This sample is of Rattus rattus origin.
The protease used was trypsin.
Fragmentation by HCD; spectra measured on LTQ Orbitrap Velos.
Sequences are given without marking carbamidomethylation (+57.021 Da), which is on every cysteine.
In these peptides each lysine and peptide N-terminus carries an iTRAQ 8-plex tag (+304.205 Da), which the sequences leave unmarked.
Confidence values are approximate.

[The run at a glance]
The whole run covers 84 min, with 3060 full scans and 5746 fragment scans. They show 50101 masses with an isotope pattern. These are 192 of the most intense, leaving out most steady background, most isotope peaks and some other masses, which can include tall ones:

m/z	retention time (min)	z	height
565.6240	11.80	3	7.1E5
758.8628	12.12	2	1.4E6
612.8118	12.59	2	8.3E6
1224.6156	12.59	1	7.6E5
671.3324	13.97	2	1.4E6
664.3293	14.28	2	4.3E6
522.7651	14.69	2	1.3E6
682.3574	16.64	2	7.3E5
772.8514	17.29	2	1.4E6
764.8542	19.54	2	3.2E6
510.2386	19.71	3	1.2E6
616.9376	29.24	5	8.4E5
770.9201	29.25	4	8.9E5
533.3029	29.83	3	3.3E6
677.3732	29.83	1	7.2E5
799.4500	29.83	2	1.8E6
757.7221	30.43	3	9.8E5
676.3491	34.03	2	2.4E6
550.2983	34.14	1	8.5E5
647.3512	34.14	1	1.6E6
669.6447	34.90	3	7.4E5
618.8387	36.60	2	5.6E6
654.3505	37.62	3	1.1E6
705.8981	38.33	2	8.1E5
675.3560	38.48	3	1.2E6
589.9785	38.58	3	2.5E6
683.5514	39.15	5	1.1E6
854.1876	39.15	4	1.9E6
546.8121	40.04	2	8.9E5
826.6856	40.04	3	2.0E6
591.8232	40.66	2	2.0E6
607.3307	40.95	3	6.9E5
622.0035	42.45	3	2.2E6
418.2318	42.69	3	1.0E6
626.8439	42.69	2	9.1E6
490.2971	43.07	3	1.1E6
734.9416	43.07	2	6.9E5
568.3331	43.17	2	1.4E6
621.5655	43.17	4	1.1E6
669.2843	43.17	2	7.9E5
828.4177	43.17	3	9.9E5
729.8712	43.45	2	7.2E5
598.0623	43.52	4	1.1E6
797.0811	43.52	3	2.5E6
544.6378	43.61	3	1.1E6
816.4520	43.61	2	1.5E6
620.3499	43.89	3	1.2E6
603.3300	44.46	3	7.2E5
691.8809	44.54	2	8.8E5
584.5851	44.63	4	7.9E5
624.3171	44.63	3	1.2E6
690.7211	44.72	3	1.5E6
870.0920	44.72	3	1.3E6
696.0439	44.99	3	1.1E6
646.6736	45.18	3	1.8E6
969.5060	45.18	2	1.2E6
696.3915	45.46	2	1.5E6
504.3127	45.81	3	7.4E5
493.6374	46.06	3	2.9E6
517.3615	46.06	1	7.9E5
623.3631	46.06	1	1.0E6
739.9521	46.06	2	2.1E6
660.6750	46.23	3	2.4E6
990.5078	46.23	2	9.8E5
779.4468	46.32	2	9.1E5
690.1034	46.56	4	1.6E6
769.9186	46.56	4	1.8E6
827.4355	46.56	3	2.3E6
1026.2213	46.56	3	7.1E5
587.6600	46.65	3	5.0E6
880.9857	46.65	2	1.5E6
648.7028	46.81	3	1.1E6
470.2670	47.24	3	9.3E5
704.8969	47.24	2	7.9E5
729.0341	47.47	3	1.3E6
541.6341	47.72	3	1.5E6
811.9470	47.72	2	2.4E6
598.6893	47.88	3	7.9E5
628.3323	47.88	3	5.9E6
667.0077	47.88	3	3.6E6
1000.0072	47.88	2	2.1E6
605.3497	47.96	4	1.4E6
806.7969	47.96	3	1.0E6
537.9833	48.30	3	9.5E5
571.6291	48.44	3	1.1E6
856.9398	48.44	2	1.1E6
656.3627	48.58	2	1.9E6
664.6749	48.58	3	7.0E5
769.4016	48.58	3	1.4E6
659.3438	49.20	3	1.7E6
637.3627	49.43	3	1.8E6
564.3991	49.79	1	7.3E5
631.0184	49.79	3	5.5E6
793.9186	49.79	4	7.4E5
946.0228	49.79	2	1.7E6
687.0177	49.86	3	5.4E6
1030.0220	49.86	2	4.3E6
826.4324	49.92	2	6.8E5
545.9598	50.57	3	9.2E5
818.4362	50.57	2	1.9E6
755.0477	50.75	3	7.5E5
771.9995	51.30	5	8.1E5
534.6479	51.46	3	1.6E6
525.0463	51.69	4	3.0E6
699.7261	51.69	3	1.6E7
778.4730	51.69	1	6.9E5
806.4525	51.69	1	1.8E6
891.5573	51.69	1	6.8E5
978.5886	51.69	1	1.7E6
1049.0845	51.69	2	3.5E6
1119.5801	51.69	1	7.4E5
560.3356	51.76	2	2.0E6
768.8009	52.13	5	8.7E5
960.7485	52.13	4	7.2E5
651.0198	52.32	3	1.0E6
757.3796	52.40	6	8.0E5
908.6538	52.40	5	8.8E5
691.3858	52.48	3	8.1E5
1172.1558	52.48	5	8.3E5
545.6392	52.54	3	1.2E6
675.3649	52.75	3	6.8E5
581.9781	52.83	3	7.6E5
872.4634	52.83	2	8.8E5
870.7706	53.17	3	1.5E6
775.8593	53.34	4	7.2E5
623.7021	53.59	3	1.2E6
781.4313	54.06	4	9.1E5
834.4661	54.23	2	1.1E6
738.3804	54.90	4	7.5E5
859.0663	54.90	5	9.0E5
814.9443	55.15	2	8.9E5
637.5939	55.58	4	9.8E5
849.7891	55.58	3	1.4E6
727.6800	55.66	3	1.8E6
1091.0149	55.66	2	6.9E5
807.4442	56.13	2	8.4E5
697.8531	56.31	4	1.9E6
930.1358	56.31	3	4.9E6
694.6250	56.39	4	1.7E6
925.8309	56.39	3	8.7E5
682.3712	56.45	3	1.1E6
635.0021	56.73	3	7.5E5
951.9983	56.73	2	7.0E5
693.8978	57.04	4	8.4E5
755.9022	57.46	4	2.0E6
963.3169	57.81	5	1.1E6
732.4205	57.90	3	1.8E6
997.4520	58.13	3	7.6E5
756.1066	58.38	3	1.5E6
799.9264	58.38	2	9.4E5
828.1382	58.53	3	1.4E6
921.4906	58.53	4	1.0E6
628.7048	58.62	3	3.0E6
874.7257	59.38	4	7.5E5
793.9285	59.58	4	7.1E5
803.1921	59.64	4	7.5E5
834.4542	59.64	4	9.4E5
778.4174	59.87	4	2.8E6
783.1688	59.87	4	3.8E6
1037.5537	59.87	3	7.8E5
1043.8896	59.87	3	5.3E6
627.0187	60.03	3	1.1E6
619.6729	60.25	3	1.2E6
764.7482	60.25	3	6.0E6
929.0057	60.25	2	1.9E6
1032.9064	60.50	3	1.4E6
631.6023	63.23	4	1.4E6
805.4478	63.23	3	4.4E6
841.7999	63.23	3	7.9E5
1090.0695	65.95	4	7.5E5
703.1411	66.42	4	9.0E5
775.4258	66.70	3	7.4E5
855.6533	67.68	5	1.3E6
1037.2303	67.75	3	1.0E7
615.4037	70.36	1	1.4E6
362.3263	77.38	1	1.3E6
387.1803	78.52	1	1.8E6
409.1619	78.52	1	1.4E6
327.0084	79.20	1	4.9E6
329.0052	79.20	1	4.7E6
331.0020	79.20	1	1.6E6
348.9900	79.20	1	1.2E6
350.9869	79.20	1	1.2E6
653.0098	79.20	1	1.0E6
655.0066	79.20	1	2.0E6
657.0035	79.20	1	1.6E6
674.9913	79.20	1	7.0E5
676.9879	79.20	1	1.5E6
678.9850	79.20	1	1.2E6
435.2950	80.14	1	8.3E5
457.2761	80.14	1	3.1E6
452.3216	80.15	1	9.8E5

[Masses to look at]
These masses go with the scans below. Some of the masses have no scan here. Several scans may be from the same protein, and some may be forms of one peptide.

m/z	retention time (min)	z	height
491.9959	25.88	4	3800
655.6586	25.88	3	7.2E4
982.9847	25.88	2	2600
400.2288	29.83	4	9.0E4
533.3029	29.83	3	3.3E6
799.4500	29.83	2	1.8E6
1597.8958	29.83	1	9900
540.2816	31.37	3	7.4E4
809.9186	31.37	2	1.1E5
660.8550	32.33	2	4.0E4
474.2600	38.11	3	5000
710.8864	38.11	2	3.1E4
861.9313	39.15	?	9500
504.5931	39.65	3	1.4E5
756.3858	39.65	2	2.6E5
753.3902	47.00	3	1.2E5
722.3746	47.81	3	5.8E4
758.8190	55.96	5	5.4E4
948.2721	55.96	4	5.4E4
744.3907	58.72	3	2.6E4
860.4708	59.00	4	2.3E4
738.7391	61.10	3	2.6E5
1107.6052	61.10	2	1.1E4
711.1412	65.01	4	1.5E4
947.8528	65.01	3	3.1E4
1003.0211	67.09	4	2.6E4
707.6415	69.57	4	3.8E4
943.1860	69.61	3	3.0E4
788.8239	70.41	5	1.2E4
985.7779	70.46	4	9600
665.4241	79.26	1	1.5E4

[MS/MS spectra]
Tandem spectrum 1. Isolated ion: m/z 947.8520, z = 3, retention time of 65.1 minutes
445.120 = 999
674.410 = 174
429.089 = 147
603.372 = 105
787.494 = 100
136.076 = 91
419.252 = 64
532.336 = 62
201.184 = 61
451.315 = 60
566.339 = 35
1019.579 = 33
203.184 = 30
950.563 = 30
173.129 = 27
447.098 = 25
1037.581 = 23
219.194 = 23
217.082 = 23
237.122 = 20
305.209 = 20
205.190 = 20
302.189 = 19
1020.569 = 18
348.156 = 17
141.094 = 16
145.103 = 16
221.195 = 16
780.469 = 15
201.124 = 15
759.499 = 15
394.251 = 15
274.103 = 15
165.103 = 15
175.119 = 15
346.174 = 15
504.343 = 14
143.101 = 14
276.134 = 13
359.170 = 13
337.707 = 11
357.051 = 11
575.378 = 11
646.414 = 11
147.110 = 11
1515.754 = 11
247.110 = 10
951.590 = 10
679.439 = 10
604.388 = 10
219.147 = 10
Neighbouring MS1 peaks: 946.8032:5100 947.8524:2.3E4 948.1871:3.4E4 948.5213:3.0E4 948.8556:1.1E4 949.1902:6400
Leading candidate: NLAALYSIGDTYTVFQTLDK (high, 99%)
Source protein: HEAT repeat containing 5B (Heatr5b, A0ABK0LGW6, Rattus norvegicus)
Fragment assignments:
* 136.076 = imm Y
* 274.103 = int. GDT
* 305.209 = cleaved tag
* 419.252 = b1
* 451.315 = y1
* 504.343 = a2
* 532.336 = b2
* 566.339 = y2
* 575.378 = a3
* 603.372 = b3
* 646.414 = a4
* 674.410 = b4
* 759.499 = a5
* 780.469 = y4
* 787.494 = b5
* 950.563 = b6
* 1019.579 = b7-H2O
* 1020.569 = b7-NH3
* 1037.581 = b7

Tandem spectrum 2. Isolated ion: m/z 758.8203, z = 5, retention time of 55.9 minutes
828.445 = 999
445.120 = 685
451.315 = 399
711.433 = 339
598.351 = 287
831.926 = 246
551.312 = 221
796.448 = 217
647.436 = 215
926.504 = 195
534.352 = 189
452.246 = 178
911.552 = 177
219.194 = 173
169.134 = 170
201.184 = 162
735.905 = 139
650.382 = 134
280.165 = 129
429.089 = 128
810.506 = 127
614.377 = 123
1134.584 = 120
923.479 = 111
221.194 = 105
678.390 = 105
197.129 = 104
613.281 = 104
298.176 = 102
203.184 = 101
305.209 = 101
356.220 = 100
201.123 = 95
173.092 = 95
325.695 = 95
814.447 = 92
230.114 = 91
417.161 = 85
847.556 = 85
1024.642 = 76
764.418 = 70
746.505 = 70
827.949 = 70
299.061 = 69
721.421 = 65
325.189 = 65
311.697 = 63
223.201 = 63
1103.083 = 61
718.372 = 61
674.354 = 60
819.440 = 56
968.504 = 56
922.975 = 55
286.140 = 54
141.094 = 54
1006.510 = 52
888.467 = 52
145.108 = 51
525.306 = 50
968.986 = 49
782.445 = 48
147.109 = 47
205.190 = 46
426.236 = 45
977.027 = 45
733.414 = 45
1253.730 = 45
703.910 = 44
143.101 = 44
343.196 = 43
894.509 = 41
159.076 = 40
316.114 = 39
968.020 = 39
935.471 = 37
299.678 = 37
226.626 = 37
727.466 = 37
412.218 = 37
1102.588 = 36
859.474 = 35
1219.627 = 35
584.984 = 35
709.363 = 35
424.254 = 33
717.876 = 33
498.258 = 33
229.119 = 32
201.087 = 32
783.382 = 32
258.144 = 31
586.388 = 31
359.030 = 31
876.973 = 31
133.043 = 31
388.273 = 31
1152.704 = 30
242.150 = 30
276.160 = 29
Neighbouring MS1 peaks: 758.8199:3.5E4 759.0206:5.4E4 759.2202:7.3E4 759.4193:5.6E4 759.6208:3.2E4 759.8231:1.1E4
Leading candidate: M(ox)VVASDKDGQPVTAEDLGVTGALTVLM(ox)K (high, 99%)
Source protein: Monofunctional C1-tetrahydrofolate synthase, mitochondrial (Mthfd1l, B2GUZ3, Rattus norvegicus)
Fragment assignments:
* 159.076 = int. AS
* 169.134 = int. PV-CO
* 173.092 = int. TA
* 197.129 = int. PV
* 201.087 = int. AE
* 201.123 = int. VT
* 229.119 = int. DL
* 230.114 = int. TGA
* 242.150 = int. GAL
* 258.144 = int. VAS
* 280.165 = int. PVT-H2O
* 286.140 = int. DLG
* 298.176 = int. PVT
* 299.678 = y2^2+
* 305.209 = cleaved tag
* 316.114 = int. AED
* 325.189 = int. QPV
* 343.196 = int. TGAL
* 356.220 = y3^2+
* 417.161 = int. TAED
* 424.254 = a1
* 426.236 = int. QPVT
* 451.315 = y1
* 452.246 = b1
* 498.258 = int. PVTAE
* 534.352 = y2-CH4SO
* 551.312 = b2
* 586.388 = b3-CH4SO
* 598.351 = y2
* 613.281 = int. PVTAED
* 647.436 = y3-CH4SO
* 650.382 = b3
* 678.390 = b7^2+
* 711.433 = y3
* 721.421 = b4
* 733.414 = int. KDGQ
* 735.905 = b8^2+
* 746.505 = y4-CH4SO
* 764.418 = b9^2+
* 810.506 = y4
* 819.440 = b10-H2O^2+
* 828.445 = b10^2+
* 847.556 = y5-CH4SO
* 859.474 = b6-CH4SO
* 876.973 = b11^2+
* 894.509 = y5-NH3
* 911.552 = y5
* 923.479 = b6
* 926.504 = b12^2+
* 968.020 = b13-H2O^2+
* 968.504 = b13-NH3^2+
* 977.027 = b13^2+
* 1024.642 = y6
* 1134.584 = b16^2+
* 1152.704 = y8
* 1219.627 = b18^2+
* 1253.730 = y9

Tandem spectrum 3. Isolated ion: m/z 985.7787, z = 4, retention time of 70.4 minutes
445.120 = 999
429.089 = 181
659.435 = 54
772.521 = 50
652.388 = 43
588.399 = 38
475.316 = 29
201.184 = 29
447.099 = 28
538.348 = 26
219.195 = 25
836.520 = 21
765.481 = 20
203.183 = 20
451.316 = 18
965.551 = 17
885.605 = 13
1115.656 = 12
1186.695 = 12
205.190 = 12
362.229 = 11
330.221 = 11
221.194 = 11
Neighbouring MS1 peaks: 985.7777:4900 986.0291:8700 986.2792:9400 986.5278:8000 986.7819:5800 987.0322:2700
Leading candidate: GIIAILDDACM(ox)NVGKVTDGM(ox)FLEALNSK (high, 99%)
Source protein: Unconventional myosin-Id (Myo1d, Q63357, Rattus norvegicus)
Fragment assignments:
* 362.229 = b1
* 451.316 = y1
* 475.316 = b2
* 538.348 = y2
* 588.399 = b3
* 652.388 = y3
* 659.435 = b4
* 765.481 = y4
* 772.521 = b5
* 836.520 = y5
* 885.605 = b6
* 965.551 = y6
* 1115.656 = b8
* 1186.695 = b9

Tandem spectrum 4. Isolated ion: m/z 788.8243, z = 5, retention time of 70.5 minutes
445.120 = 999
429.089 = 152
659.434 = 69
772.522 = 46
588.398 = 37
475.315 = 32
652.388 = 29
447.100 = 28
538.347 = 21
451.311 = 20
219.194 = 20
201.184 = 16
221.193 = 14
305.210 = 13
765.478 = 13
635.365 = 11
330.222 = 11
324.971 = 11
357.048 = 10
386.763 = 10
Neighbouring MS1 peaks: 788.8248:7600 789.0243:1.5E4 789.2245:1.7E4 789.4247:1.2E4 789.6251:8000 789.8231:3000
The same neutral mass as scan 3, at another charge and at about the same time. The peaks in common include scan 3's b2, b3, b4, b5, y1, y2, y3 and y4.
Leading candidate: GIIAILDDACM(ox)NVGKVTDGM(ox)FLEALNSK (fairly high, 90%)
Source protein: Unconventional myosin-Id (Myo1d, Q63357, Rattus norvegicus)
Fragment assignments:
* 305.210 = cleaved tag
* 451.311 = y1
* 475.315 = b2
* 538.347 = y2
* 588.398 = b3
* 635.365 = y3-NH3
* 652.388 = y3
* 659.434 = b4
* 765.478 = y4
* 772.522 = b5

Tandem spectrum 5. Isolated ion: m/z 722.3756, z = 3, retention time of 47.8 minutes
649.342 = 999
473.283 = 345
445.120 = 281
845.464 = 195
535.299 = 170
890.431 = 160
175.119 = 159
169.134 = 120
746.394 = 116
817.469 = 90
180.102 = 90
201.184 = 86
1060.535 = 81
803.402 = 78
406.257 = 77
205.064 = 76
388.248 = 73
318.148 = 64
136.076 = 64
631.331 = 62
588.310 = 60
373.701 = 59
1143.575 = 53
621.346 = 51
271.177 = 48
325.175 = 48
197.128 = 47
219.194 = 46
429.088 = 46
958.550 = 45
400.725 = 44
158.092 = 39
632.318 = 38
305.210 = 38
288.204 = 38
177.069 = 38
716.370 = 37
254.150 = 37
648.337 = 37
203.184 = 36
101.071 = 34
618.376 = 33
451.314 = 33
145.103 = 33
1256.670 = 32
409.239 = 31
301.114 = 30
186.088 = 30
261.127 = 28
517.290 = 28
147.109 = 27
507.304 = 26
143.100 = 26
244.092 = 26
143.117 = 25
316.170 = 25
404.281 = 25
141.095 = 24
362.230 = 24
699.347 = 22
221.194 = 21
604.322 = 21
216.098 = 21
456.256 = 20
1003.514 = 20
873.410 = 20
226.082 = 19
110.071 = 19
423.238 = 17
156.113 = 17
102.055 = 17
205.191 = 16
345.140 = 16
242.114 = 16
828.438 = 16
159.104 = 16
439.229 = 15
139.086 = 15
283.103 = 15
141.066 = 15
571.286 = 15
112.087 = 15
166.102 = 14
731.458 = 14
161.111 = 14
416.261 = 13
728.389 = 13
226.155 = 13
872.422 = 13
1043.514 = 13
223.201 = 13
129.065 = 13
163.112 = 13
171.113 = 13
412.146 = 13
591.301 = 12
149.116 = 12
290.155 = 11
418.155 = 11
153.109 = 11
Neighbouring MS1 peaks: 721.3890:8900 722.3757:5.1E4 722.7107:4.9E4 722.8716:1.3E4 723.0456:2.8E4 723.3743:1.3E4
Leading candidate: unidentified

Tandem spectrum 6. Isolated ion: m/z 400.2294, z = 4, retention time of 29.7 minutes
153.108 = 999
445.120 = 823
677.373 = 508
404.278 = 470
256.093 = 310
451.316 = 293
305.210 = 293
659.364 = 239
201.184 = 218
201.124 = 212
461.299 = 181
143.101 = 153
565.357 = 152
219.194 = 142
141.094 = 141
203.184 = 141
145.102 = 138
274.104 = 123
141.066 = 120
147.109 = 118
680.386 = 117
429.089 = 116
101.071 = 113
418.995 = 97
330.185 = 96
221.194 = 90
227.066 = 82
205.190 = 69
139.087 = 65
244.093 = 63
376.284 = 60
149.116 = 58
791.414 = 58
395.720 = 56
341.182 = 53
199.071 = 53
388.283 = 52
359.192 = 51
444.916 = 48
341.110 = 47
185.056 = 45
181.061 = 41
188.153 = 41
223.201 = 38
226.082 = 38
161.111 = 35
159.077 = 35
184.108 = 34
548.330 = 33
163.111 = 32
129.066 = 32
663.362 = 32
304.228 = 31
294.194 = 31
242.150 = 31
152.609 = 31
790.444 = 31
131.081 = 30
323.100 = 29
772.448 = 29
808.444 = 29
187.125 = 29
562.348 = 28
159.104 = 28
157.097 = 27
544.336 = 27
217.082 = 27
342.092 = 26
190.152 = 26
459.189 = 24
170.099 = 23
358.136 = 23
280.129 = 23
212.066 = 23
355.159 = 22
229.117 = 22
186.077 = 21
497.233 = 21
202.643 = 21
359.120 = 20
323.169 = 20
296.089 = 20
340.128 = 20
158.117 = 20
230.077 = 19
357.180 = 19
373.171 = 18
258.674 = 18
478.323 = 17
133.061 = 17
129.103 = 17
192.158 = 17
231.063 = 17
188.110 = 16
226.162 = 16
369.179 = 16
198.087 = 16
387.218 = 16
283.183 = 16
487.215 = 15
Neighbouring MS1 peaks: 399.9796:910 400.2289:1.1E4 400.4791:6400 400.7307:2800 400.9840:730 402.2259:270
Leading candidate: VGTDIQDNK (high, 99%)
Source protein: Farnesyl pyrophosphate synthase (Fdps, P05369, Rattus norvegicus)
Fragment assignments:
* 101.071 = imm Q
* 226.162 = y1^2+
* 256.093 = int. GTD-H2O
* 274.104 = int. GTD
* 283.183 = y2^2+
* 305.210 = cleaved tag
* 357.180 = int. DIQ
* 358.136 = int. QDN
* 376.284 = a1
* 404.278 = b1
* 451.316 = y1
* 461.299 = b2
* 544.336 = b3-H2O
* 548.330 = y2-NH3
* 562.348 = b3
* 565.357 = y2
* 659.364 = b4-H2O
* 663.362 = y3-NH3
* 677.373 = b4
* 680.386 = y3
* 772.448 = b5-H2O
* 791.414 = y4-NH3
* 808.444 = y4

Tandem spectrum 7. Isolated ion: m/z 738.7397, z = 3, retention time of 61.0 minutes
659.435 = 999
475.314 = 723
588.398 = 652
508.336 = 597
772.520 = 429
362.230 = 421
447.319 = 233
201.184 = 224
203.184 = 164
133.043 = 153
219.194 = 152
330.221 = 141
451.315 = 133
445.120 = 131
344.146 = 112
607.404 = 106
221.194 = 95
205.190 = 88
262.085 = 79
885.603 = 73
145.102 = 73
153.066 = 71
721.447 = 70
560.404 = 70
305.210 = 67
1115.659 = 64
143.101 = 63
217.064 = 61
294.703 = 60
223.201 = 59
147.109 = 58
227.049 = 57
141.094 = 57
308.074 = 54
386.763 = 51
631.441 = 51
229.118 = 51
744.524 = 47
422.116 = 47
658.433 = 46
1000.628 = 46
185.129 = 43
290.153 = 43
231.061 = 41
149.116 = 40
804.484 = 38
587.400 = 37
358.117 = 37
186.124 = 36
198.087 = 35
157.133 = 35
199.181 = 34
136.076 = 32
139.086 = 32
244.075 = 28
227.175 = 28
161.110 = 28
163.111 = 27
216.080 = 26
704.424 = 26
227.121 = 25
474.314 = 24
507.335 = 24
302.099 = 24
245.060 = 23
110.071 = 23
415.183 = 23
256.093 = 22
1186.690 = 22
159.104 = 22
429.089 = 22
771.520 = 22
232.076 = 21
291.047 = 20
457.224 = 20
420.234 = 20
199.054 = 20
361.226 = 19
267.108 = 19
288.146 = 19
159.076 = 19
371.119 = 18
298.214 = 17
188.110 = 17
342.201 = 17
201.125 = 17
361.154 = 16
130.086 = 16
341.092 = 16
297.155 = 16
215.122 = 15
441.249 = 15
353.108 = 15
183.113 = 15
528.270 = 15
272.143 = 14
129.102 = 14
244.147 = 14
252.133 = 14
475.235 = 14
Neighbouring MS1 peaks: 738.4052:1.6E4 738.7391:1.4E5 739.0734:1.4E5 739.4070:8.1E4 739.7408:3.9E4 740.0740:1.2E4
Compared with scan 4, the neutral mass is about 1725.89 Da lighter. Shared peaks include scan 4's b2, b3, b4, b5 and y1.
Leading candidate: GIIAILDDACM(ox)NVGK (high, 99%)
Source protein: Unconventional myosin-Id (Myo1d, Q63357, Rattus norvegicus)
Fragment assignments:
* 133.043 = imm C(cam)
* 157.133 = int. IA-CO
* 185.129 = int. IA
* 199.181 = int. II-CO
* 201.125 = int. LD-CO
* 227.175 = int. II
* 229.118 = int. LD
* 231.061 = int. DD
* 232.076 = int. AC
* 262.085 = int. M(ox)N
* 298.214 = int. IIA
* 302.099 = int. DDA
* 305.210 = cleaved tag
* 308.074 = int. CM(ox)
* 342.201 = int. ILD
* 344.146 = int. LDD
* 361.154 = int. M(ox)NV
* 361.226 = y4^2+
* 362.230 = b1
* 415.183 = int. LDDA
* 422.116 = int. CM(ox)N
* 447.319 = a2
* 451.315 = y1
* 457.224 = int. ILDD
* 475.314 = b2
* 508.336 = y2
* 560.404 = a3
* 588.398 = b3
* 607.404 = y3
* 631.441 = a4
* 659.435 = b4
* 704.424 = y4-NH3
* 721.447 = y4
* 744.524 = a5
* 772.520 = b5
* 804.484 = y5-CH4SO
* 885.603 = b6
* 1000.628 = b7
* 1115.659 = b8
* 1186.690 = b9

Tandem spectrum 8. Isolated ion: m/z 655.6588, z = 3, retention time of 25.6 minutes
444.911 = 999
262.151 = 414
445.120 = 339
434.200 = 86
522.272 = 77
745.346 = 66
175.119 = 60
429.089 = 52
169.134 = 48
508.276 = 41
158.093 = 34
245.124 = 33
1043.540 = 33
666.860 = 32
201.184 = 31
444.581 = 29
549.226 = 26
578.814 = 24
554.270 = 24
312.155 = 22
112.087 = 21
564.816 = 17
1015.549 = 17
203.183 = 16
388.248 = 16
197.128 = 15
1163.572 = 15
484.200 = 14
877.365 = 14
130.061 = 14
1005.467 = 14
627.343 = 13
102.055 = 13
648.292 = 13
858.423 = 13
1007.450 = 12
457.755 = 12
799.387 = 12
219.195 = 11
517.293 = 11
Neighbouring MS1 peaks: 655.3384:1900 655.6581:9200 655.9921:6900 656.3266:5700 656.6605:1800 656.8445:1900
Leading candidate: M(ox)ERGPSELPVDGDSR (high, 99%)
Source protein: GATA zinc finger domain containing 2A (Gatad2a, A0ABK0LDI1, Rattus norvegicus)
Fragment assignments:
* 102.055 = imm E
* 112.087 = imm R-NH3
* 158.093 = y1-NH3
* 175.119 = y1
* 245.124 = y2-NH3
* 262.151 = y2
* 312.155 = int. PVD
* 434.200 = y4
* 484.200 = int. PVDGD
* 517.293 = b2-CH4SO
* 549.226 = y5
* 554.270 = b7^2+
* 648.292 = y6
* 745.346 = y7
* 858.423 = y8
* 1043.540 = b7-CH4SO

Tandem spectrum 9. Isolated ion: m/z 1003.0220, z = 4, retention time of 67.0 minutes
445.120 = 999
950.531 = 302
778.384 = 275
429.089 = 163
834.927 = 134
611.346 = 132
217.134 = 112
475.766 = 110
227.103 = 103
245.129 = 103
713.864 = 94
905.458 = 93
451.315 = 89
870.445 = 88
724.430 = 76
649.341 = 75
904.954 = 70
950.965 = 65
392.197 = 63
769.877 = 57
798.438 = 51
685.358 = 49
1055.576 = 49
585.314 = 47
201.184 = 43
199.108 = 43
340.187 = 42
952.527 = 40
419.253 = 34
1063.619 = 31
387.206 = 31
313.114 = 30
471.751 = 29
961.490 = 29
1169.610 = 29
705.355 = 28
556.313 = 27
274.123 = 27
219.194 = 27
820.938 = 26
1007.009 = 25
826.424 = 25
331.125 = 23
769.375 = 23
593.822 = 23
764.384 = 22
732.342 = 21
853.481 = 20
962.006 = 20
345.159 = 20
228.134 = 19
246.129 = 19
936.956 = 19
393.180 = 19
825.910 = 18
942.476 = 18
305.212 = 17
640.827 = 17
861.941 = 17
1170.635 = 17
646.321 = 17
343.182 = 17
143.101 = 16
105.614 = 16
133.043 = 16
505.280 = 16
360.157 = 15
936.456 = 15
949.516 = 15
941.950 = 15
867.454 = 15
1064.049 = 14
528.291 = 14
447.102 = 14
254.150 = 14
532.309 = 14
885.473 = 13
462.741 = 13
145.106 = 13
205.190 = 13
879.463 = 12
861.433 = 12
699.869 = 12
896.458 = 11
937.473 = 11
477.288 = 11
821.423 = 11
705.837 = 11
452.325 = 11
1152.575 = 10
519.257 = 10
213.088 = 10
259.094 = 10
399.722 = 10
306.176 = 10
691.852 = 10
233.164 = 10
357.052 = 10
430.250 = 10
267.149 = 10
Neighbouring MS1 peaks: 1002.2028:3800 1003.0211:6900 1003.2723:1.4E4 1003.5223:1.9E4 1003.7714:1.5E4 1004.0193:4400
Leading candidate: NHELSGLNQEELACLLVQSDPFFLPEICK (high, 99%)
Source protein: Zinc finger CCCH-type antiviral protein 1 (Zc3hav1, Q8K3Y6, Rattus norvegicus)
Fragment assignments:
* 133.043 = imm C(cam)
* 199.108 = int. PE-CO
* 213.088 = int. DP
* 217.134 = int. PF-CO
* 227.103 = int. PE
* 228.134 = int. LN
* 245.129 = int. PF
* 246.129 = int. CL-CO
* 259.094 = int. EE
* 274.123 = int. CL
* 305.212 = cleaved tag
* 306.176 = y2^2+
* 313.114 = int. QSD-H2O
* 331.125 = int. QSD
* 340.187 = int. LPE
* 343.182 = b3^2+
* 345.159 = int. LAC
* 360.157 = int. DPF
* 387.206 = int. CLL
* 392.197 = int. PFF
* 399.722 = b4^2+
* 419.253 = b1
* 451.315 = y1
* 452.325 = y1 13C
* 462.741 = b6-H2O^2+
* 471.751 = b6^2+
* 475.766 = y5^2+
* 505.280 = int. PFFL
* 528.291 = b7^2+
* 532.309 = y6^2+
* 556.313 = b2
* 585.314 = b8^2+
* 611.346 = y2
* 640.827 = b9-NH3^2+
* 649.341 = b9^2+
* 685.358 = b3
* 705.355 = b10-NH3^2+
* 713.864 = b10^2+
* 724.430 = y3
* 769.375 = b11-H2O^2+
* 769.877 = b11-NH3^2+
* 778.384 = b11^2+
* 798.438 = b4
* 825.910 = b12-H2O^2+
* 826.424 = b12-NH3^2+
* 834.927 = b12^2+
* 853.481 = y4
* 861.433 = b13-H2O^2+
* 861.941 = b13-NH3^2+
* 867.454 = b5-H2O
* 870.445 = b13^2+
* 885.473 = b5
* 941.950 = b14-NH3^2+
* 950.531 = y5
* 1007.009 = b15^2+
* 1055.576 = b7
* 1063.619 = y6
* 1169.610 = b8

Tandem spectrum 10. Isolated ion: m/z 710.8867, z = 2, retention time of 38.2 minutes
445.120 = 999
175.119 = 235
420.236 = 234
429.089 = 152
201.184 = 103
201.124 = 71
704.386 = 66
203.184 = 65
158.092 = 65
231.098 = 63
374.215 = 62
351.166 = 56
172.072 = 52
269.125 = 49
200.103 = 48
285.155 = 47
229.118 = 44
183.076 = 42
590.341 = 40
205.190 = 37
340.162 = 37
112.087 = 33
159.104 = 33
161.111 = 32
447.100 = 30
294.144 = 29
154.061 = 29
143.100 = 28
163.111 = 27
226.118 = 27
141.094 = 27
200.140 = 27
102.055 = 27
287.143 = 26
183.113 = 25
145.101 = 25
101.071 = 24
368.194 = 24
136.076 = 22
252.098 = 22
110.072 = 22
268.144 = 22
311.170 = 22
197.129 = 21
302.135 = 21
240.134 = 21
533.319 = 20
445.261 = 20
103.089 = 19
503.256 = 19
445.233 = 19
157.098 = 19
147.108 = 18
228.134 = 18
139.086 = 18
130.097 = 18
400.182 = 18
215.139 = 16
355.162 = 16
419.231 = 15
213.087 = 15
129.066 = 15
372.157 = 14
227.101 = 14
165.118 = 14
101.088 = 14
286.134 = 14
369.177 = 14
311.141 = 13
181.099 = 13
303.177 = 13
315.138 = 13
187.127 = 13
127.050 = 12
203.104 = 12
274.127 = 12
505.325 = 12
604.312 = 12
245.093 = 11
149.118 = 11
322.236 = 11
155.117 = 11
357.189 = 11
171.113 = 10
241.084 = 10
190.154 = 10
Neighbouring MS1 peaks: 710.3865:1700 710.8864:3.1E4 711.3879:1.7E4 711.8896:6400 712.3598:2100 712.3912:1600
Leading candidate: DLGNLTEAQR (high, 99%)
Source protein: Starch-binding domain-containing protein 1 (Stbd1, Q5FVN1, Rattus norvegicus)
Fragment assignments:
* 101.071 = imm Q
* 102.055 = imm E
* 112.087 = imm R-NH3
* 158.092 = y1-NH3
* 175.119 = y1
* 285.155 = int. LGN
* 294.144 = y5-NH3^2+
* 302.135 = int. TEA
* 303.177 = y2
* 357.189 = y3-NH3
* 374.215 = y3
* 420.236 = b1
* 503.256 = y4
* 505.325 = a2
* 533.319 = b2
* 590.341 = b3
* 604.312 = y5
* 704.386 = b4

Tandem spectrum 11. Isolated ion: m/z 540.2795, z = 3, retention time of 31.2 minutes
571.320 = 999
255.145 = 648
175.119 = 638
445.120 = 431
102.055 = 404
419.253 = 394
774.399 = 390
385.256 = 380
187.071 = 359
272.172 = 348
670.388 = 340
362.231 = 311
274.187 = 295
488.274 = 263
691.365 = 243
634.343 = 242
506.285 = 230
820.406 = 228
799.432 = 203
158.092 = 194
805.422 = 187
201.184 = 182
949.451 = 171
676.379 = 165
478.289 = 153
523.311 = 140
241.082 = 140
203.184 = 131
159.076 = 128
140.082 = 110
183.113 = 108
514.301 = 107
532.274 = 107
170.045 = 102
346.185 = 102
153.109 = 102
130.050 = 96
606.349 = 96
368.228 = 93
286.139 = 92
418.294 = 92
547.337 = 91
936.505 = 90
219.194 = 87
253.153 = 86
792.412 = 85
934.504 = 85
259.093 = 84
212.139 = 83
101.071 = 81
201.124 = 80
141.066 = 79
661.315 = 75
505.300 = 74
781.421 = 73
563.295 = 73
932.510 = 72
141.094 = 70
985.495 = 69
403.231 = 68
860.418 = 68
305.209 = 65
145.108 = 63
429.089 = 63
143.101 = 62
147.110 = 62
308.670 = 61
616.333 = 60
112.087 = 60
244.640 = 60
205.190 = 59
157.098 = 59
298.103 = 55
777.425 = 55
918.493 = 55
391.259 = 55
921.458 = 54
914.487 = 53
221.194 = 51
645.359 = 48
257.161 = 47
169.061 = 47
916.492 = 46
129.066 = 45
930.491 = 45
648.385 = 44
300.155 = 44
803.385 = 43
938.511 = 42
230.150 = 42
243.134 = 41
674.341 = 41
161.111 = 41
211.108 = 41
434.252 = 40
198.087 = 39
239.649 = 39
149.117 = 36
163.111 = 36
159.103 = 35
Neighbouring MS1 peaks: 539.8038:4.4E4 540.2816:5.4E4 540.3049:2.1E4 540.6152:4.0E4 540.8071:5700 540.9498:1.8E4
Leading candidate: GGSQGEEVGELPR (high, 99%)
Source protein: 2',3'-cyclic-nucleotide 3'-phosphodiesterase (Cnp, P13233, Rattus norvegicus)
Fragment assignments:
* 101.071 = imm Q
* 102.055 = imm E
* 112.087 = imm R-NH3
* 157.098 = int. VG
* 158.092 = y1-NH3
* 159.076 = int. GE-CO
* 169.061 = int. GE-H2O
* 175.119 = y1
* 187.071 = int. GE
* 241.082 = int. EE-H2O
* 243.134 = int. EL
* 255.145 = y2-NH3
* 259.093 = int. EE
* 272.172 = y2
* 286.139 = int. EVG
* 300.155 = int. GEL
* 305.209 = cleaved tag
* 362.231 = b1
* 368.228 = y3-NH3
* 385.256 = y3
* 391.259 = a2
* 419.253 = b2
* 478.289 = a3
* 488.274 = b3-H2O
* 506.285 = b3
* 514.301 = y4
* 571.320 = y5
* 606.349 = a4
* 616.333 = b4-H2O
* 634.343 = b4
* 670.388 = y6
* 674.341 = b5-NH3
* 691.365 = b5
* 781.421 = y7-H2O
* 792.412 = a6
* 799.432 = y7
* 803.385 = b6-NH3
* 820.406 = b6
* 921.458 = a7
* 949.451 = b7
* 985.495 = y9

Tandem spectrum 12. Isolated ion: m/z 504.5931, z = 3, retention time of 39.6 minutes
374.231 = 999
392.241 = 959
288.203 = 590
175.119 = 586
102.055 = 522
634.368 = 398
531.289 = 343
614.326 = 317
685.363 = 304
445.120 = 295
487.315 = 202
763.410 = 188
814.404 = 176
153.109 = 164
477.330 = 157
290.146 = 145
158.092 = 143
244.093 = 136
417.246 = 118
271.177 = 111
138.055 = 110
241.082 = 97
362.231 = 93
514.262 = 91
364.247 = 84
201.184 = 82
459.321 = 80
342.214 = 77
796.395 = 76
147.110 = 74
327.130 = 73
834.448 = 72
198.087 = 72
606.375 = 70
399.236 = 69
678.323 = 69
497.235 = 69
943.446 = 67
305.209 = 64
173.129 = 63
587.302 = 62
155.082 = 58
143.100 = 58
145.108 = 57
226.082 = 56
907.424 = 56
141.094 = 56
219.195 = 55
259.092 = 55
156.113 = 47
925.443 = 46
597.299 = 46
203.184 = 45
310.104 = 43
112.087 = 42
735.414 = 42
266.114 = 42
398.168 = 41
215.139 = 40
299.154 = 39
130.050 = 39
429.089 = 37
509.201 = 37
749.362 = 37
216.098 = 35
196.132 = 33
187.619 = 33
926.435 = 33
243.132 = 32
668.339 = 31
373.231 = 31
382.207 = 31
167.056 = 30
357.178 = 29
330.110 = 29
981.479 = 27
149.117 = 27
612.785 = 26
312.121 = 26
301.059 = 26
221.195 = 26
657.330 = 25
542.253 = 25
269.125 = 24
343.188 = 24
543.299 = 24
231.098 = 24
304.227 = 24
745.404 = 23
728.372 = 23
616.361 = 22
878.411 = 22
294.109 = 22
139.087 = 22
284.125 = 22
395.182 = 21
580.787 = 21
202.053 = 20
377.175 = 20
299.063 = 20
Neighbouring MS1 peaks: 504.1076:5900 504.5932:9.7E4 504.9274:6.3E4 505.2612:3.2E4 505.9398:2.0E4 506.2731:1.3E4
Leading candidate: SIEEAM(ox)NEIR (high, 99%)
Source protein: Sperm-associated antigen 7 (Spag7, A6HG90, Rattus norvegicus)
Fragment assignments:
* 102.055 = imm E
* 112.087 = imm R-NH3
* 158.092 = y1-NH3
* 175.119 = y1
* 215.139 = int. IE-CO
* 216.098 = int. NE-CO
* 226.082 = int. NE-H2O
* 231.098 = int. EE-CO
* 241.082 = int. EE-H2O
* 243.132 = int. IE
* 244.093 = int. NE
* 259.092 = int. EE
* 271.177 = y2-NH3
* 288.203 = y2
* 305.209 = cleaved tag
* 357.178 = int. NEI
* 364.247 = a1
* 392.241 = b1
* 399.236 = y3-H2O
* 417.246 = y3
* 477.330 = a2
* 487.315 = b2-H2O
* 514.262 = y4-NH3
* 531.289 = y4
* 606.375 = a3
* 614.326 = y5-CH4SO
* 616.361 = b3-H2O
* 634.368 = b3
* 678.323 = y5
* 685.363 = y6-CH4SO
* 735.414 = a4
* 745.404 = b4-H2O
* 749.362 = y6
* 763.410 = b4
* 814.404 = y7-CH4SO
* 834.448 = b5
* 878.411 = y7
* 943.446 = y8-CH4SO
* 981.479 = b6

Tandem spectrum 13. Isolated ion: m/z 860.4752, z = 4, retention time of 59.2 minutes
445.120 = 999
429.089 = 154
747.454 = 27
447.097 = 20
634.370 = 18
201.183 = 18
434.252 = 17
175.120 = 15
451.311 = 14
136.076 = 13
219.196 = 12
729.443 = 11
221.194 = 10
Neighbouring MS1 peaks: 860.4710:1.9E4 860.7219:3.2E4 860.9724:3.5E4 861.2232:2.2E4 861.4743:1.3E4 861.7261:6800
Leading candidate: none found

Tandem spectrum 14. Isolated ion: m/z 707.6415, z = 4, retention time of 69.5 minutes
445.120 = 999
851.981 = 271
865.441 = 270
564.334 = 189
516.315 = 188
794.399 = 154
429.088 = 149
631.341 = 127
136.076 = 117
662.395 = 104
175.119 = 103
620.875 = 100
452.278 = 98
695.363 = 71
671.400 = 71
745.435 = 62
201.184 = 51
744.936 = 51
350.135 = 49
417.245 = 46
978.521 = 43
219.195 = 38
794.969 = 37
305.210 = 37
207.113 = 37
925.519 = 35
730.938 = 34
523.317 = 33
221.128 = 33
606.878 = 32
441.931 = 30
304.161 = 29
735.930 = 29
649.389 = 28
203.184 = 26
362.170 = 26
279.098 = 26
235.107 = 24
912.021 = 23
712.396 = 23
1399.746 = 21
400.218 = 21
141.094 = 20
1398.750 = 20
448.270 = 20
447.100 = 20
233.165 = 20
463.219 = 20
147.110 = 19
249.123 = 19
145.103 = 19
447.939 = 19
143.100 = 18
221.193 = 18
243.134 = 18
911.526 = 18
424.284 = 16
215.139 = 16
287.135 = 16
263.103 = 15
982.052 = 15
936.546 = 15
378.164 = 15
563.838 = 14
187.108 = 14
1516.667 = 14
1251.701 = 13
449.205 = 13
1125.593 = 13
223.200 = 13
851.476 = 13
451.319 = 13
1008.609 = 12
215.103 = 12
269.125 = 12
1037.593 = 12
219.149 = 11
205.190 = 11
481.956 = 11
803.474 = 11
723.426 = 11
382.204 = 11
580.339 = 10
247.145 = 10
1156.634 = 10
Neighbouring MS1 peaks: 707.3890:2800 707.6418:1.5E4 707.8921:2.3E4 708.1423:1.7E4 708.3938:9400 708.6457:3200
Leading candidate: FAGDKITFVDFIAYDVLER (high, 99%)
Source protein: Glutathione S-transferase Mu 7 (Gstm7, P08009, Rattus norvegicus)
Fragment assignments:
* 136.076 = imm Y
* 175.119 = y1
* 187.108 = int. VD-CO
* 207.113 = int. AY-CO
* 215.103 = int. VD
* 215.139 = int. IT
* 219.149 = int. FV-CO
* 221.128 = int. TF-CO
* 235.107 = int. AY
* 243.134 = int. LE
* 247.145 = int. FV
* 249.123 = int. TF
* 263.103 = int. DF
* 279.098 = int. YD
* 287.135 = y2-NH3
* 304.161 = y2
* 305.210 = cleaved tag
* 350.135 = int. AYD
* 362.170 = int. FVD
* 378.164 = int. YDV
* 400.218 = y3-NH3
* 417.245 = y3
* 424.284 = a1
* 449.205 = int. AYDV
* 452.278 = b1
* 463.219 = int. TFVD
* 516.315 = y4
* 523.317 = b2
* 564.334 = b5^2+
* 580.339 = b3
* 620.875 = b6^2+
* 631.341 = y5
* 662.395 = b7-H2O^2+
* 671.400 = b7^2+
* 695.363 = b4
* 735.930 = b8-H2O^2+
* 744.936 = b8^2+
* 745.435 = b8^2+ 13C
* 794.399 = y6
* 851.981 = b10^2+
* 865.441 = y7
* 925.519 = b11^2+
* 978.521 = y8
* 982.052 = b12^2+
* 1125.593 = y9
* 1156.634 = b15^2+

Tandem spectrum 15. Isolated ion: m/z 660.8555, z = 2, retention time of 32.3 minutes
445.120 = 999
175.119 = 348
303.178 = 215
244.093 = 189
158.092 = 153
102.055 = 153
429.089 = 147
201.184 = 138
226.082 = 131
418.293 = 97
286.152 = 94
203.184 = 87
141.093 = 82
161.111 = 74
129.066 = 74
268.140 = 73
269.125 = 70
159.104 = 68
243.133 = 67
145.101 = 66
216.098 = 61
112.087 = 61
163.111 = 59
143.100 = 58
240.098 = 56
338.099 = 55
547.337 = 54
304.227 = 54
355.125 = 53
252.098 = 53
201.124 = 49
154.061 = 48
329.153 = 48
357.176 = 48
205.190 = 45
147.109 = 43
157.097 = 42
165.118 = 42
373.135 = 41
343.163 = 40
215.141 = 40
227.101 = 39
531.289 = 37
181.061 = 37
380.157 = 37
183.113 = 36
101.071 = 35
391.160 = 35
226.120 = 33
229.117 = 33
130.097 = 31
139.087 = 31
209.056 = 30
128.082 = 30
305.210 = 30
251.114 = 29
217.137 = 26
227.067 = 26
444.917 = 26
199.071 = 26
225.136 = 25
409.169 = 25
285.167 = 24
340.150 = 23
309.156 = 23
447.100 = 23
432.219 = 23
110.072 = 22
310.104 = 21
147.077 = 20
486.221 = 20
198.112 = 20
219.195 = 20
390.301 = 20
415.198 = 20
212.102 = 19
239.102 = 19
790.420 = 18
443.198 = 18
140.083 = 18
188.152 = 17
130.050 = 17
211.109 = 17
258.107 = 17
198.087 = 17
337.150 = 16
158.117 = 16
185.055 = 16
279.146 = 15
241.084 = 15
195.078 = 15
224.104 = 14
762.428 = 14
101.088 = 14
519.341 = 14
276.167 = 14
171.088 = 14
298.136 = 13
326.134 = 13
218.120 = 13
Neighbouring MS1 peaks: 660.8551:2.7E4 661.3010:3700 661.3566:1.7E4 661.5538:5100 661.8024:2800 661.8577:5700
Leading candidate: LENEVEQR (fairly high, 95%)
Source protein: Nucleoprotein TPR (Tpr, F1MA98, Rattus norvegicus)
Fragment assignments:
* 101.071 = imm Q
* 102.055 = imm E
* 112.087 = imm R-NH3
* 158.092 = y1-NH3
* 175.119 = y1
* 285.167 = y2-H2O
* 286.152 = y2-NH3
* 303.178 = y2
* 305.210 = cleaved tag
* 390.301 = a1
* 415.198 = y3-NH3
* 418.293 = b1
* 432.219 = y3
* 443.198 = y7-H2O^2+
* 519.341 = a2
* 531.289 = y4
* 547.337 = b2
* 762.428 = a4
* 790.420 = b4

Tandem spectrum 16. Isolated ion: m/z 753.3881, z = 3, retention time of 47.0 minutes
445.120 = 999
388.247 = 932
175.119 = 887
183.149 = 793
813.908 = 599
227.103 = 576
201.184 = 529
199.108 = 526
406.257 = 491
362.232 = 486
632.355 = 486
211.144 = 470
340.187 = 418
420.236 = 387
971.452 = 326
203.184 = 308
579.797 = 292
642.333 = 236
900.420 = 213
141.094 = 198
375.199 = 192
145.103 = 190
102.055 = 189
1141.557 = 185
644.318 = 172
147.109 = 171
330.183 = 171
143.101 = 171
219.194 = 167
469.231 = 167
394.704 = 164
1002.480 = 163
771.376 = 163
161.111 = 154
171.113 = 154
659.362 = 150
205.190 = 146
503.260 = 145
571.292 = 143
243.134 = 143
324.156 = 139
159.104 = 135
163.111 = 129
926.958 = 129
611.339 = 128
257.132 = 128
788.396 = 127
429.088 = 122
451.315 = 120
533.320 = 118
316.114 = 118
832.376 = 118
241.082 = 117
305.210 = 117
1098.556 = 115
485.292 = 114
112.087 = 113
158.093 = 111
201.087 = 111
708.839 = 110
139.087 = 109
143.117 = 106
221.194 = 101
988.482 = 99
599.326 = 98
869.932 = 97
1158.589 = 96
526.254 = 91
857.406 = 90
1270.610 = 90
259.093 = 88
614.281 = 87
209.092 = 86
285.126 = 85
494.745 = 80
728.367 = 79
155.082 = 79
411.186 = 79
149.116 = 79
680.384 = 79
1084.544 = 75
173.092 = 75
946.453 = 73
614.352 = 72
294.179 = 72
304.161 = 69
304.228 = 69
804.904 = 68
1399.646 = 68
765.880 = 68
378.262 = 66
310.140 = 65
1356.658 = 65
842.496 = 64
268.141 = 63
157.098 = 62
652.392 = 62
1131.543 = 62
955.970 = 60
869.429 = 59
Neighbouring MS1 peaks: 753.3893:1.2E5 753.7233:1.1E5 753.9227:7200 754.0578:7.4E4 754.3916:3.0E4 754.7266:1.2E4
Leading candidate: TPEPLEEGLAEEAGRAER (high, 99%)
Source protein: Capping protein regulator and myosin 1 linker 1 (Carmil1, A0A8I6A2B1, Rattus norvegicus)
Fragment assignments:
* 102.055 = imm E
* 112.087 = imm R-NH3
* 158.093 = y1-NH3
* 175.119 = y1
* 304.161 = y2
* 305.210 = cleaved tag
* 316.114 = int. EEG
* 324.156 = int. PEP
* 330.183 = y6^2+
* 340.187 = int. EPL
* 375.199 = y3
* 378.262 = a1
* 394.704 = y7^2+
* 406.257 = b1
* 469.231 = int. EPLE
* 494.745 = y9^2+
* 526.254 = int. PLEEG
* 571.292 = y5-NH3
* 579.797 = y11^2+
* 632.355 = b3
* 642.333 = y6-NH3
* 644.318 = y12^2+
* 659.362 = y6
* 708.839 = y13^2+
* 771.376 = y7-NH3
* 788.396 = y7
* 804.904 = y15-H2O^2+
* 813.908 = y15^2+
* 842.496 = b5
* 869.429 = y16-H2O^2+
* 869.932 = y16-H2O^2+ 13C
* 900.420 = y8-NH3
* 926.958 = y17^2+
* 971.452 = y9-NH3
* 988.482 = y9
* 1084.544 = y10-NH3
* 1141.557 = y11-NH3
* 1158.589 = y11
* 1270.610 = y12-NH3
* 1399.646 = y13-NH3

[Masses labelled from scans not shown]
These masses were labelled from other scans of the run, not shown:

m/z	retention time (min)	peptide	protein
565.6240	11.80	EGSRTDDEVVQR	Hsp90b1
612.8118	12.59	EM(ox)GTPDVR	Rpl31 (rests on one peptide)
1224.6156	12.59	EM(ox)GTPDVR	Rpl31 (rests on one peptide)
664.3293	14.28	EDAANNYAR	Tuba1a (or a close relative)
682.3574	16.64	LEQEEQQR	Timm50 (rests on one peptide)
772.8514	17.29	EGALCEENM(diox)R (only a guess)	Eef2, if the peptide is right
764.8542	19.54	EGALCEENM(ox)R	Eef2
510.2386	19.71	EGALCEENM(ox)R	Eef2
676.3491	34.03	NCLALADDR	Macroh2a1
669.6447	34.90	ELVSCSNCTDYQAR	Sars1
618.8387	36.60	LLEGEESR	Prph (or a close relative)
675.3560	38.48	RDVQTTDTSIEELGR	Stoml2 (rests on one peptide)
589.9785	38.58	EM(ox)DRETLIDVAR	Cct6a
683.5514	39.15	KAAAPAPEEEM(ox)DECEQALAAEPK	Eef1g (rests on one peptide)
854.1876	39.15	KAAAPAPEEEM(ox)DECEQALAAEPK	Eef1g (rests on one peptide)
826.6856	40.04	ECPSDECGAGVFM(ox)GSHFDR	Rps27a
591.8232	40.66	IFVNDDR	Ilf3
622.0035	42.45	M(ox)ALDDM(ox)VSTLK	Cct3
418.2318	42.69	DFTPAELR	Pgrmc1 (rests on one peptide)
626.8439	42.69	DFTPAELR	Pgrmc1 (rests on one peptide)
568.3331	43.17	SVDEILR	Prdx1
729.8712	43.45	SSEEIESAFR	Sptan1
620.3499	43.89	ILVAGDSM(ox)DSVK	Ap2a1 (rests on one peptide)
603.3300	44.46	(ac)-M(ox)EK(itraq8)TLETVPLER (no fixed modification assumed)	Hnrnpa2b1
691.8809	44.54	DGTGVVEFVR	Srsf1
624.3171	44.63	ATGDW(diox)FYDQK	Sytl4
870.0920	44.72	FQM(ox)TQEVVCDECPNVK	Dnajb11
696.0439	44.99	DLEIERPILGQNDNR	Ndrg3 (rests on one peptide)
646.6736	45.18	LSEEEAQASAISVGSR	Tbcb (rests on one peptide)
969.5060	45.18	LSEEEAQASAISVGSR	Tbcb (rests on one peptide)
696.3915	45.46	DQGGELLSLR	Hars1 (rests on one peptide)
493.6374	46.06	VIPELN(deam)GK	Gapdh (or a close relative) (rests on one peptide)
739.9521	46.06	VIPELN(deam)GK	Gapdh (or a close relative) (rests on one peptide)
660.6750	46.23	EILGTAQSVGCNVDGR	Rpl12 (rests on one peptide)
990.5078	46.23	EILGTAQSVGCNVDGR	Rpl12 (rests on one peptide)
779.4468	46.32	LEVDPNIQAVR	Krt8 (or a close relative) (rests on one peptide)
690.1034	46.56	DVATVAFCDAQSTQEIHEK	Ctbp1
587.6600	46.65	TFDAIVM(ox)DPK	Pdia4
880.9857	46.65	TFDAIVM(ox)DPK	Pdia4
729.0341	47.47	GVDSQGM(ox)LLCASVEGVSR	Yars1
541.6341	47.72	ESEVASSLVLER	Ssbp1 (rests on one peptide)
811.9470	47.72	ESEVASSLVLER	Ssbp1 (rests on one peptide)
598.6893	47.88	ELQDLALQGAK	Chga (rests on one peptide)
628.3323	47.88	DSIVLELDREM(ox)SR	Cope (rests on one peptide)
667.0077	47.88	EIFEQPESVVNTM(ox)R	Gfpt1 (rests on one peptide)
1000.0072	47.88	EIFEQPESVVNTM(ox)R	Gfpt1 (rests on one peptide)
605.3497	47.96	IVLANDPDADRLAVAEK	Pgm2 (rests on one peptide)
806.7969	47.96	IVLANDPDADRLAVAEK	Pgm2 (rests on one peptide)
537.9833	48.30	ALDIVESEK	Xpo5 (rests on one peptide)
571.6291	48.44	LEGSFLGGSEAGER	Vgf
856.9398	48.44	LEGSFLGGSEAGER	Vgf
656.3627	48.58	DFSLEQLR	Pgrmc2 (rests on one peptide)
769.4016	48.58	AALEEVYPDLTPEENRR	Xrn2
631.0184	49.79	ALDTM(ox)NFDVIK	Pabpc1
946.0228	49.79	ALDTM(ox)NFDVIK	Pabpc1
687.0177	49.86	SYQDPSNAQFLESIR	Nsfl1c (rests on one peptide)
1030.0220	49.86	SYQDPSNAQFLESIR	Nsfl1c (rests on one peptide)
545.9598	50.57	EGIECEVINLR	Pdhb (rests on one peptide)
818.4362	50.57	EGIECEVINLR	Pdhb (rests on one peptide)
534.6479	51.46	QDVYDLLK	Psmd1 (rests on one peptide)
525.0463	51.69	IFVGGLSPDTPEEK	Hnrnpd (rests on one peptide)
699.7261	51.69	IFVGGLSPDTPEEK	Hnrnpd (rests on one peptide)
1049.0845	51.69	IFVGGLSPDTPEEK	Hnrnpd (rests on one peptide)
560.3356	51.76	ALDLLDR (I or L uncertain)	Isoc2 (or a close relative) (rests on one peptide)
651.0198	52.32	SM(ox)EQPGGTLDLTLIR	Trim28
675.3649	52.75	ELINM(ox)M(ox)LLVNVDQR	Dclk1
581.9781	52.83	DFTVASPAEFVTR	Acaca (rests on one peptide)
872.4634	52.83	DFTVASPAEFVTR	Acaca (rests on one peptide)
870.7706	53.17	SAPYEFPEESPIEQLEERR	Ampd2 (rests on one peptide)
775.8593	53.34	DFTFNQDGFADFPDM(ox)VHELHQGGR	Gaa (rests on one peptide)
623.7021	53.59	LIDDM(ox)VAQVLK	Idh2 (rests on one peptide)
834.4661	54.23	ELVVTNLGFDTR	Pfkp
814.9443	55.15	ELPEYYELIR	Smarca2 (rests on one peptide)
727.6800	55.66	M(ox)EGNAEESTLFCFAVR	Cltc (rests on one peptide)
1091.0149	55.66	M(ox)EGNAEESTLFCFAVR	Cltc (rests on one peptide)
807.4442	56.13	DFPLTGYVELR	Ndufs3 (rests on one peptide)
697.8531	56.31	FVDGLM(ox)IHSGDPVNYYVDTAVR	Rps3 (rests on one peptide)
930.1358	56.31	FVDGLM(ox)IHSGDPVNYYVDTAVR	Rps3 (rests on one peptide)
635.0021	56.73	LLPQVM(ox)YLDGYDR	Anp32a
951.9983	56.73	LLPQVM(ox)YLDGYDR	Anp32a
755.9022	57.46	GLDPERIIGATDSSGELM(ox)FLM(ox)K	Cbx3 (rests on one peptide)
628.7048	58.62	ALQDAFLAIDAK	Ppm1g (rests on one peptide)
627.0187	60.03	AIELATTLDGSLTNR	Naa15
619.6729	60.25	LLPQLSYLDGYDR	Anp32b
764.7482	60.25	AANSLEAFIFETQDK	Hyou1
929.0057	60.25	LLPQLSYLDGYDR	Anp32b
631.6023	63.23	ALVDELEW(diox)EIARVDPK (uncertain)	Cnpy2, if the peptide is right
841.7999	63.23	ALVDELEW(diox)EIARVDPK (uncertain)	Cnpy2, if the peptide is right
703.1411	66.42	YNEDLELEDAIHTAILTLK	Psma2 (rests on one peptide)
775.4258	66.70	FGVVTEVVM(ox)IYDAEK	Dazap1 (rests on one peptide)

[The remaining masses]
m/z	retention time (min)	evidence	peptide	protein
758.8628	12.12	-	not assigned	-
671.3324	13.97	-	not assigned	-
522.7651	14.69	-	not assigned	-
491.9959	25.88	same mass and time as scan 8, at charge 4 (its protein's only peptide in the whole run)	M(ox)ERGPSELPVDGDSR	Gatad2a (rests on one peptide)
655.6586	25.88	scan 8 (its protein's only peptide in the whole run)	M(ox)ERGPSELPVDGDSR	Gatad2a (rests on one peptide)
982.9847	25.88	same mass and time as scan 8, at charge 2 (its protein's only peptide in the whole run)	M(ox)ERGPSELPVDGDSR	Gatad2a (rests on one peptide)
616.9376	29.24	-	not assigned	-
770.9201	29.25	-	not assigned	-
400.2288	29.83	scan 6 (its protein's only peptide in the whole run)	VGTDIQDNK	Fdps (rests on one peptide)
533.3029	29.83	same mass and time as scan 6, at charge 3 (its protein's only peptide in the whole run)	VGTDIQDNK	Fdps (rests on one peptide)
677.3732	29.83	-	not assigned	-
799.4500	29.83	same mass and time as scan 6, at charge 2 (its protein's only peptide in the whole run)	VGTDIQDNK	Fdps (rests on one peptide)
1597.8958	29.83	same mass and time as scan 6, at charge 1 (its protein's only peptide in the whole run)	VGTDIQDNK	Fdps (rests on one peptide)
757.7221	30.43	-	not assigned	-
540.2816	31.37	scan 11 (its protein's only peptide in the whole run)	GGSQGEEVGELPR	Cnp (rests on one peptide)
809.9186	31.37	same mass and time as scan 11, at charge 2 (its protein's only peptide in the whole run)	GGSQGEEVGELPR	Cnp (rests on one peptide)
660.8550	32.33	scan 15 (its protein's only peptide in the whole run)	LENEVEQR	Tpr (rests on one peptide)
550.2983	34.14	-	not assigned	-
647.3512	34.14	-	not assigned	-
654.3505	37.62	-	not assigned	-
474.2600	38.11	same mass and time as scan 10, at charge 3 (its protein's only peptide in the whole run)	DLGNLTEAQR	Stbd1 (rests on one peptide)
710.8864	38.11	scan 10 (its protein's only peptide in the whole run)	DLGNLTEAQR	Stbd1 (rests on one peptide)
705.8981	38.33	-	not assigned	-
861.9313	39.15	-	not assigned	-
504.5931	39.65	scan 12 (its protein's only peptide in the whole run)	SIEEAM(ox)NEIR	Spag7 (rests on one peptide)
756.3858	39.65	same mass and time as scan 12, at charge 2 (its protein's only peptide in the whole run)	SIEEAM(ox)NEIR	Spag7 (rests on one peptide)
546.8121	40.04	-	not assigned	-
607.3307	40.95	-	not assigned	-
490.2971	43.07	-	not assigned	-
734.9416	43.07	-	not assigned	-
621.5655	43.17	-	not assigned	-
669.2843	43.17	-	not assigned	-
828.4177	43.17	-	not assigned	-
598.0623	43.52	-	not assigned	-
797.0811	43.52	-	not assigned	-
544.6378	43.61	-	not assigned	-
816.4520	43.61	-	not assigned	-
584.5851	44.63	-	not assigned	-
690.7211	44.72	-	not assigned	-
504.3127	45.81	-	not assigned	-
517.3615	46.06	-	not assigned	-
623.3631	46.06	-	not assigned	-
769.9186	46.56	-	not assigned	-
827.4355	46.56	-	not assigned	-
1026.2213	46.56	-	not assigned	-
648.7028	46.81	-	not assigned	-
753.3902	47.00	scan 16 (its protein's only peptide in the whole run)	TPEPLEEGLAEEAGRAER	Carmil1 (rests on one peptide)
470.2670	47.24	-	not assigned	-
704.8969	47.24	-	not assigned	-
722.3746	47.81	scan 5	not assigned	-
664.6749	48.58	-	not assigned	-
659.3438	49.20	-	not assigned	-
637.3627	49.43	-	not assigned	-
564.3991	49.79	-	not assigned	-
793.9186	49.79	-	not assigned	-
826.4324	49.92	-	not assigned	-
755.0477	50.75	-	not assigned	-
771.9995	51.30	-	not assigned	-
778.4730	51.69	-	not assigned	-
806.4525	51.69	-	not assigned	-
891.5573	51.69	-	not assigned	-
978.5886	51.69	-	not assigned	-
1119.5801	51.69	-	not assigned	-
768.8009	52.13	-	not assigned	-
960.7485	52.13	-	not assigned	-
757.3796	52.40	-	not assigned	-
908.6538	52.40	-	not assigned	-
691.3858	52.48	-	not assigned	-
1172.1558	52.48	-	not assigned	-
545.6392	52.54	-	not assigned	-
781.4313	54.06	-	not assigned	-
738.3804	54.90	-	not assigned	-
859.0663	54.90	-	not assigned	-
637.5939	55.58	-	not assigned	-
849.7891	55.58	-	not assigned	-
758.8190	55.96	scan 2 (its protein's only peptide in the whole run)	M(ox)VVASDKDGQPVTAEDLGVTGALTVLM(ox)K	Mthfd1l (rests on one peptide)
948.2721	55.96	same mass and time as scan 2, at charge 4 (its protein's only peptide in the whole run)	M(ox)VVASDKDGQPVTAEDLGVTGALTVLM(ox)K	Mthfd1l (rests on one peptide)
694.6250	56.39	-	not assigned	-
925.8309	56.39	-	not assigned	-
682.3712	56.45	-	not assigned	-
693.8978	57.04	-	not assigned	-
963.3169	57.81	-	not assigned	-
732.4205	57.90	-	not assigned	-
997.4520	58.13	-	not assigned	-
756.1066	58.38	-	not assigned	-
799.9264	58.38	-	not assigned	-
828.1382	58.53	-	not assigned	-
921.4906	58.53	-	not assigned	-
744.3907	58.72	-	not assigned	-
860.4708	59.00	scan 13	not assigned	-
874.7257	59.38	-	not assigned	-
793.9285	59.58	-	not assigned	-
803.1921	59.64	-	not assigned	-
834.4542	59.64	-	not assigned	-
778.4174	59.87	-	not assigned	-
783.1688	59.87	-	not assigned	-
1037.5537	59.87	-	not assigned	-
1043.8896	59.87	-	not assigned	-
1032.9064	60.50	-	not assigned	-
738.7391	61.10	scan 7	GIIAILDDACM(ox)NVGK	Myo1d
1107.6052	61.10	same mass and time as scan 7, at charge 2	GIIAILDDACM(ox)NVGK	Myo1d
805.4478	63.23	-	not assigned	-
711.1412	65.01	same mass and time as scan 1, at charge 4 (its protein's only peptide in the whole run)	NLAALYSIGDTYTVFQTLDK	Heatr5b (rests on one peptide)
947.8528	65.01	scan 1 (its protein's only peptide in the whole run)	NLAALYSIGDTYTVFQTLDK	Heatr5b (rests on one peptide)
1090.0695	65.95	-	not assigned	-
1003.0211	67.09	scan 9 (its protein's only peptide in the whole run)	NHELSGLNQEELACLLVQSDPFFLPEICK	Zc3hav1 (rests on one peptide)
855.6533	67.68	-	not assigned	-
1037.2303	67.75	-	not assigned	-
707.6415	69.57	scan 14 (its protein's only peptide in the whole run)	FAGDKITFVDFIAYDVLER	Gstm7 (rests on one peptide)
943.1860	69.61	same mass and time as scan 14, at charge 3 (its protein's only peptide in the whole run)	FAGDKITFVDFIAYDVLER	Gstm7 (rests on one peptide)
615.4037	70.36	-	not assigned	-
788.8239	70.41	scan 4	GIIAILDDACM(ox)NVGKVTDGM(ox)FLEALNSK	Myo1d
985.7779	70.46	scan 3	GIIAILDDACM(ox)NVGKVTDGM(ox)FLEALNSK	Myo1d
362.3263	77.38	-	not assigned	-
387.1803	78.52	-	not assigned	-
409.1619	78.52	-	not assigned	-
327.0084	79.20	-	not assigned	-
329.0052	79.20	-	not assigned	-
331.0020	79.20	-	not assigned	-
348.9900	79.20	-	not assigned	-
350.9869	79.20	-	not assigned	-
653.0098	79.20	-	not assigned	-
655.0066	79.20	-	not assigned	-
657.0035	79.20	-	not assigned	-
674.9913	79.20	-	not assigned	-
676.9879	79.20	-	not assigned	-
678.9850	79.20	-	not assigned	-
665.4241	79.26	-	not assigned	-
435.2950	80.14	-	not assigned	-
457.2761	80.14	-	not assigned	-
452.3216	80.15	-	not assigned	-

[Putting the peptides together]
- Scans 3, 4 and 7: 2 peptides of Unconventional myosin-Id (Myo1d, Q63357, Rattus norvegicus). These scans cover residues 451-478 of its 1006 residues.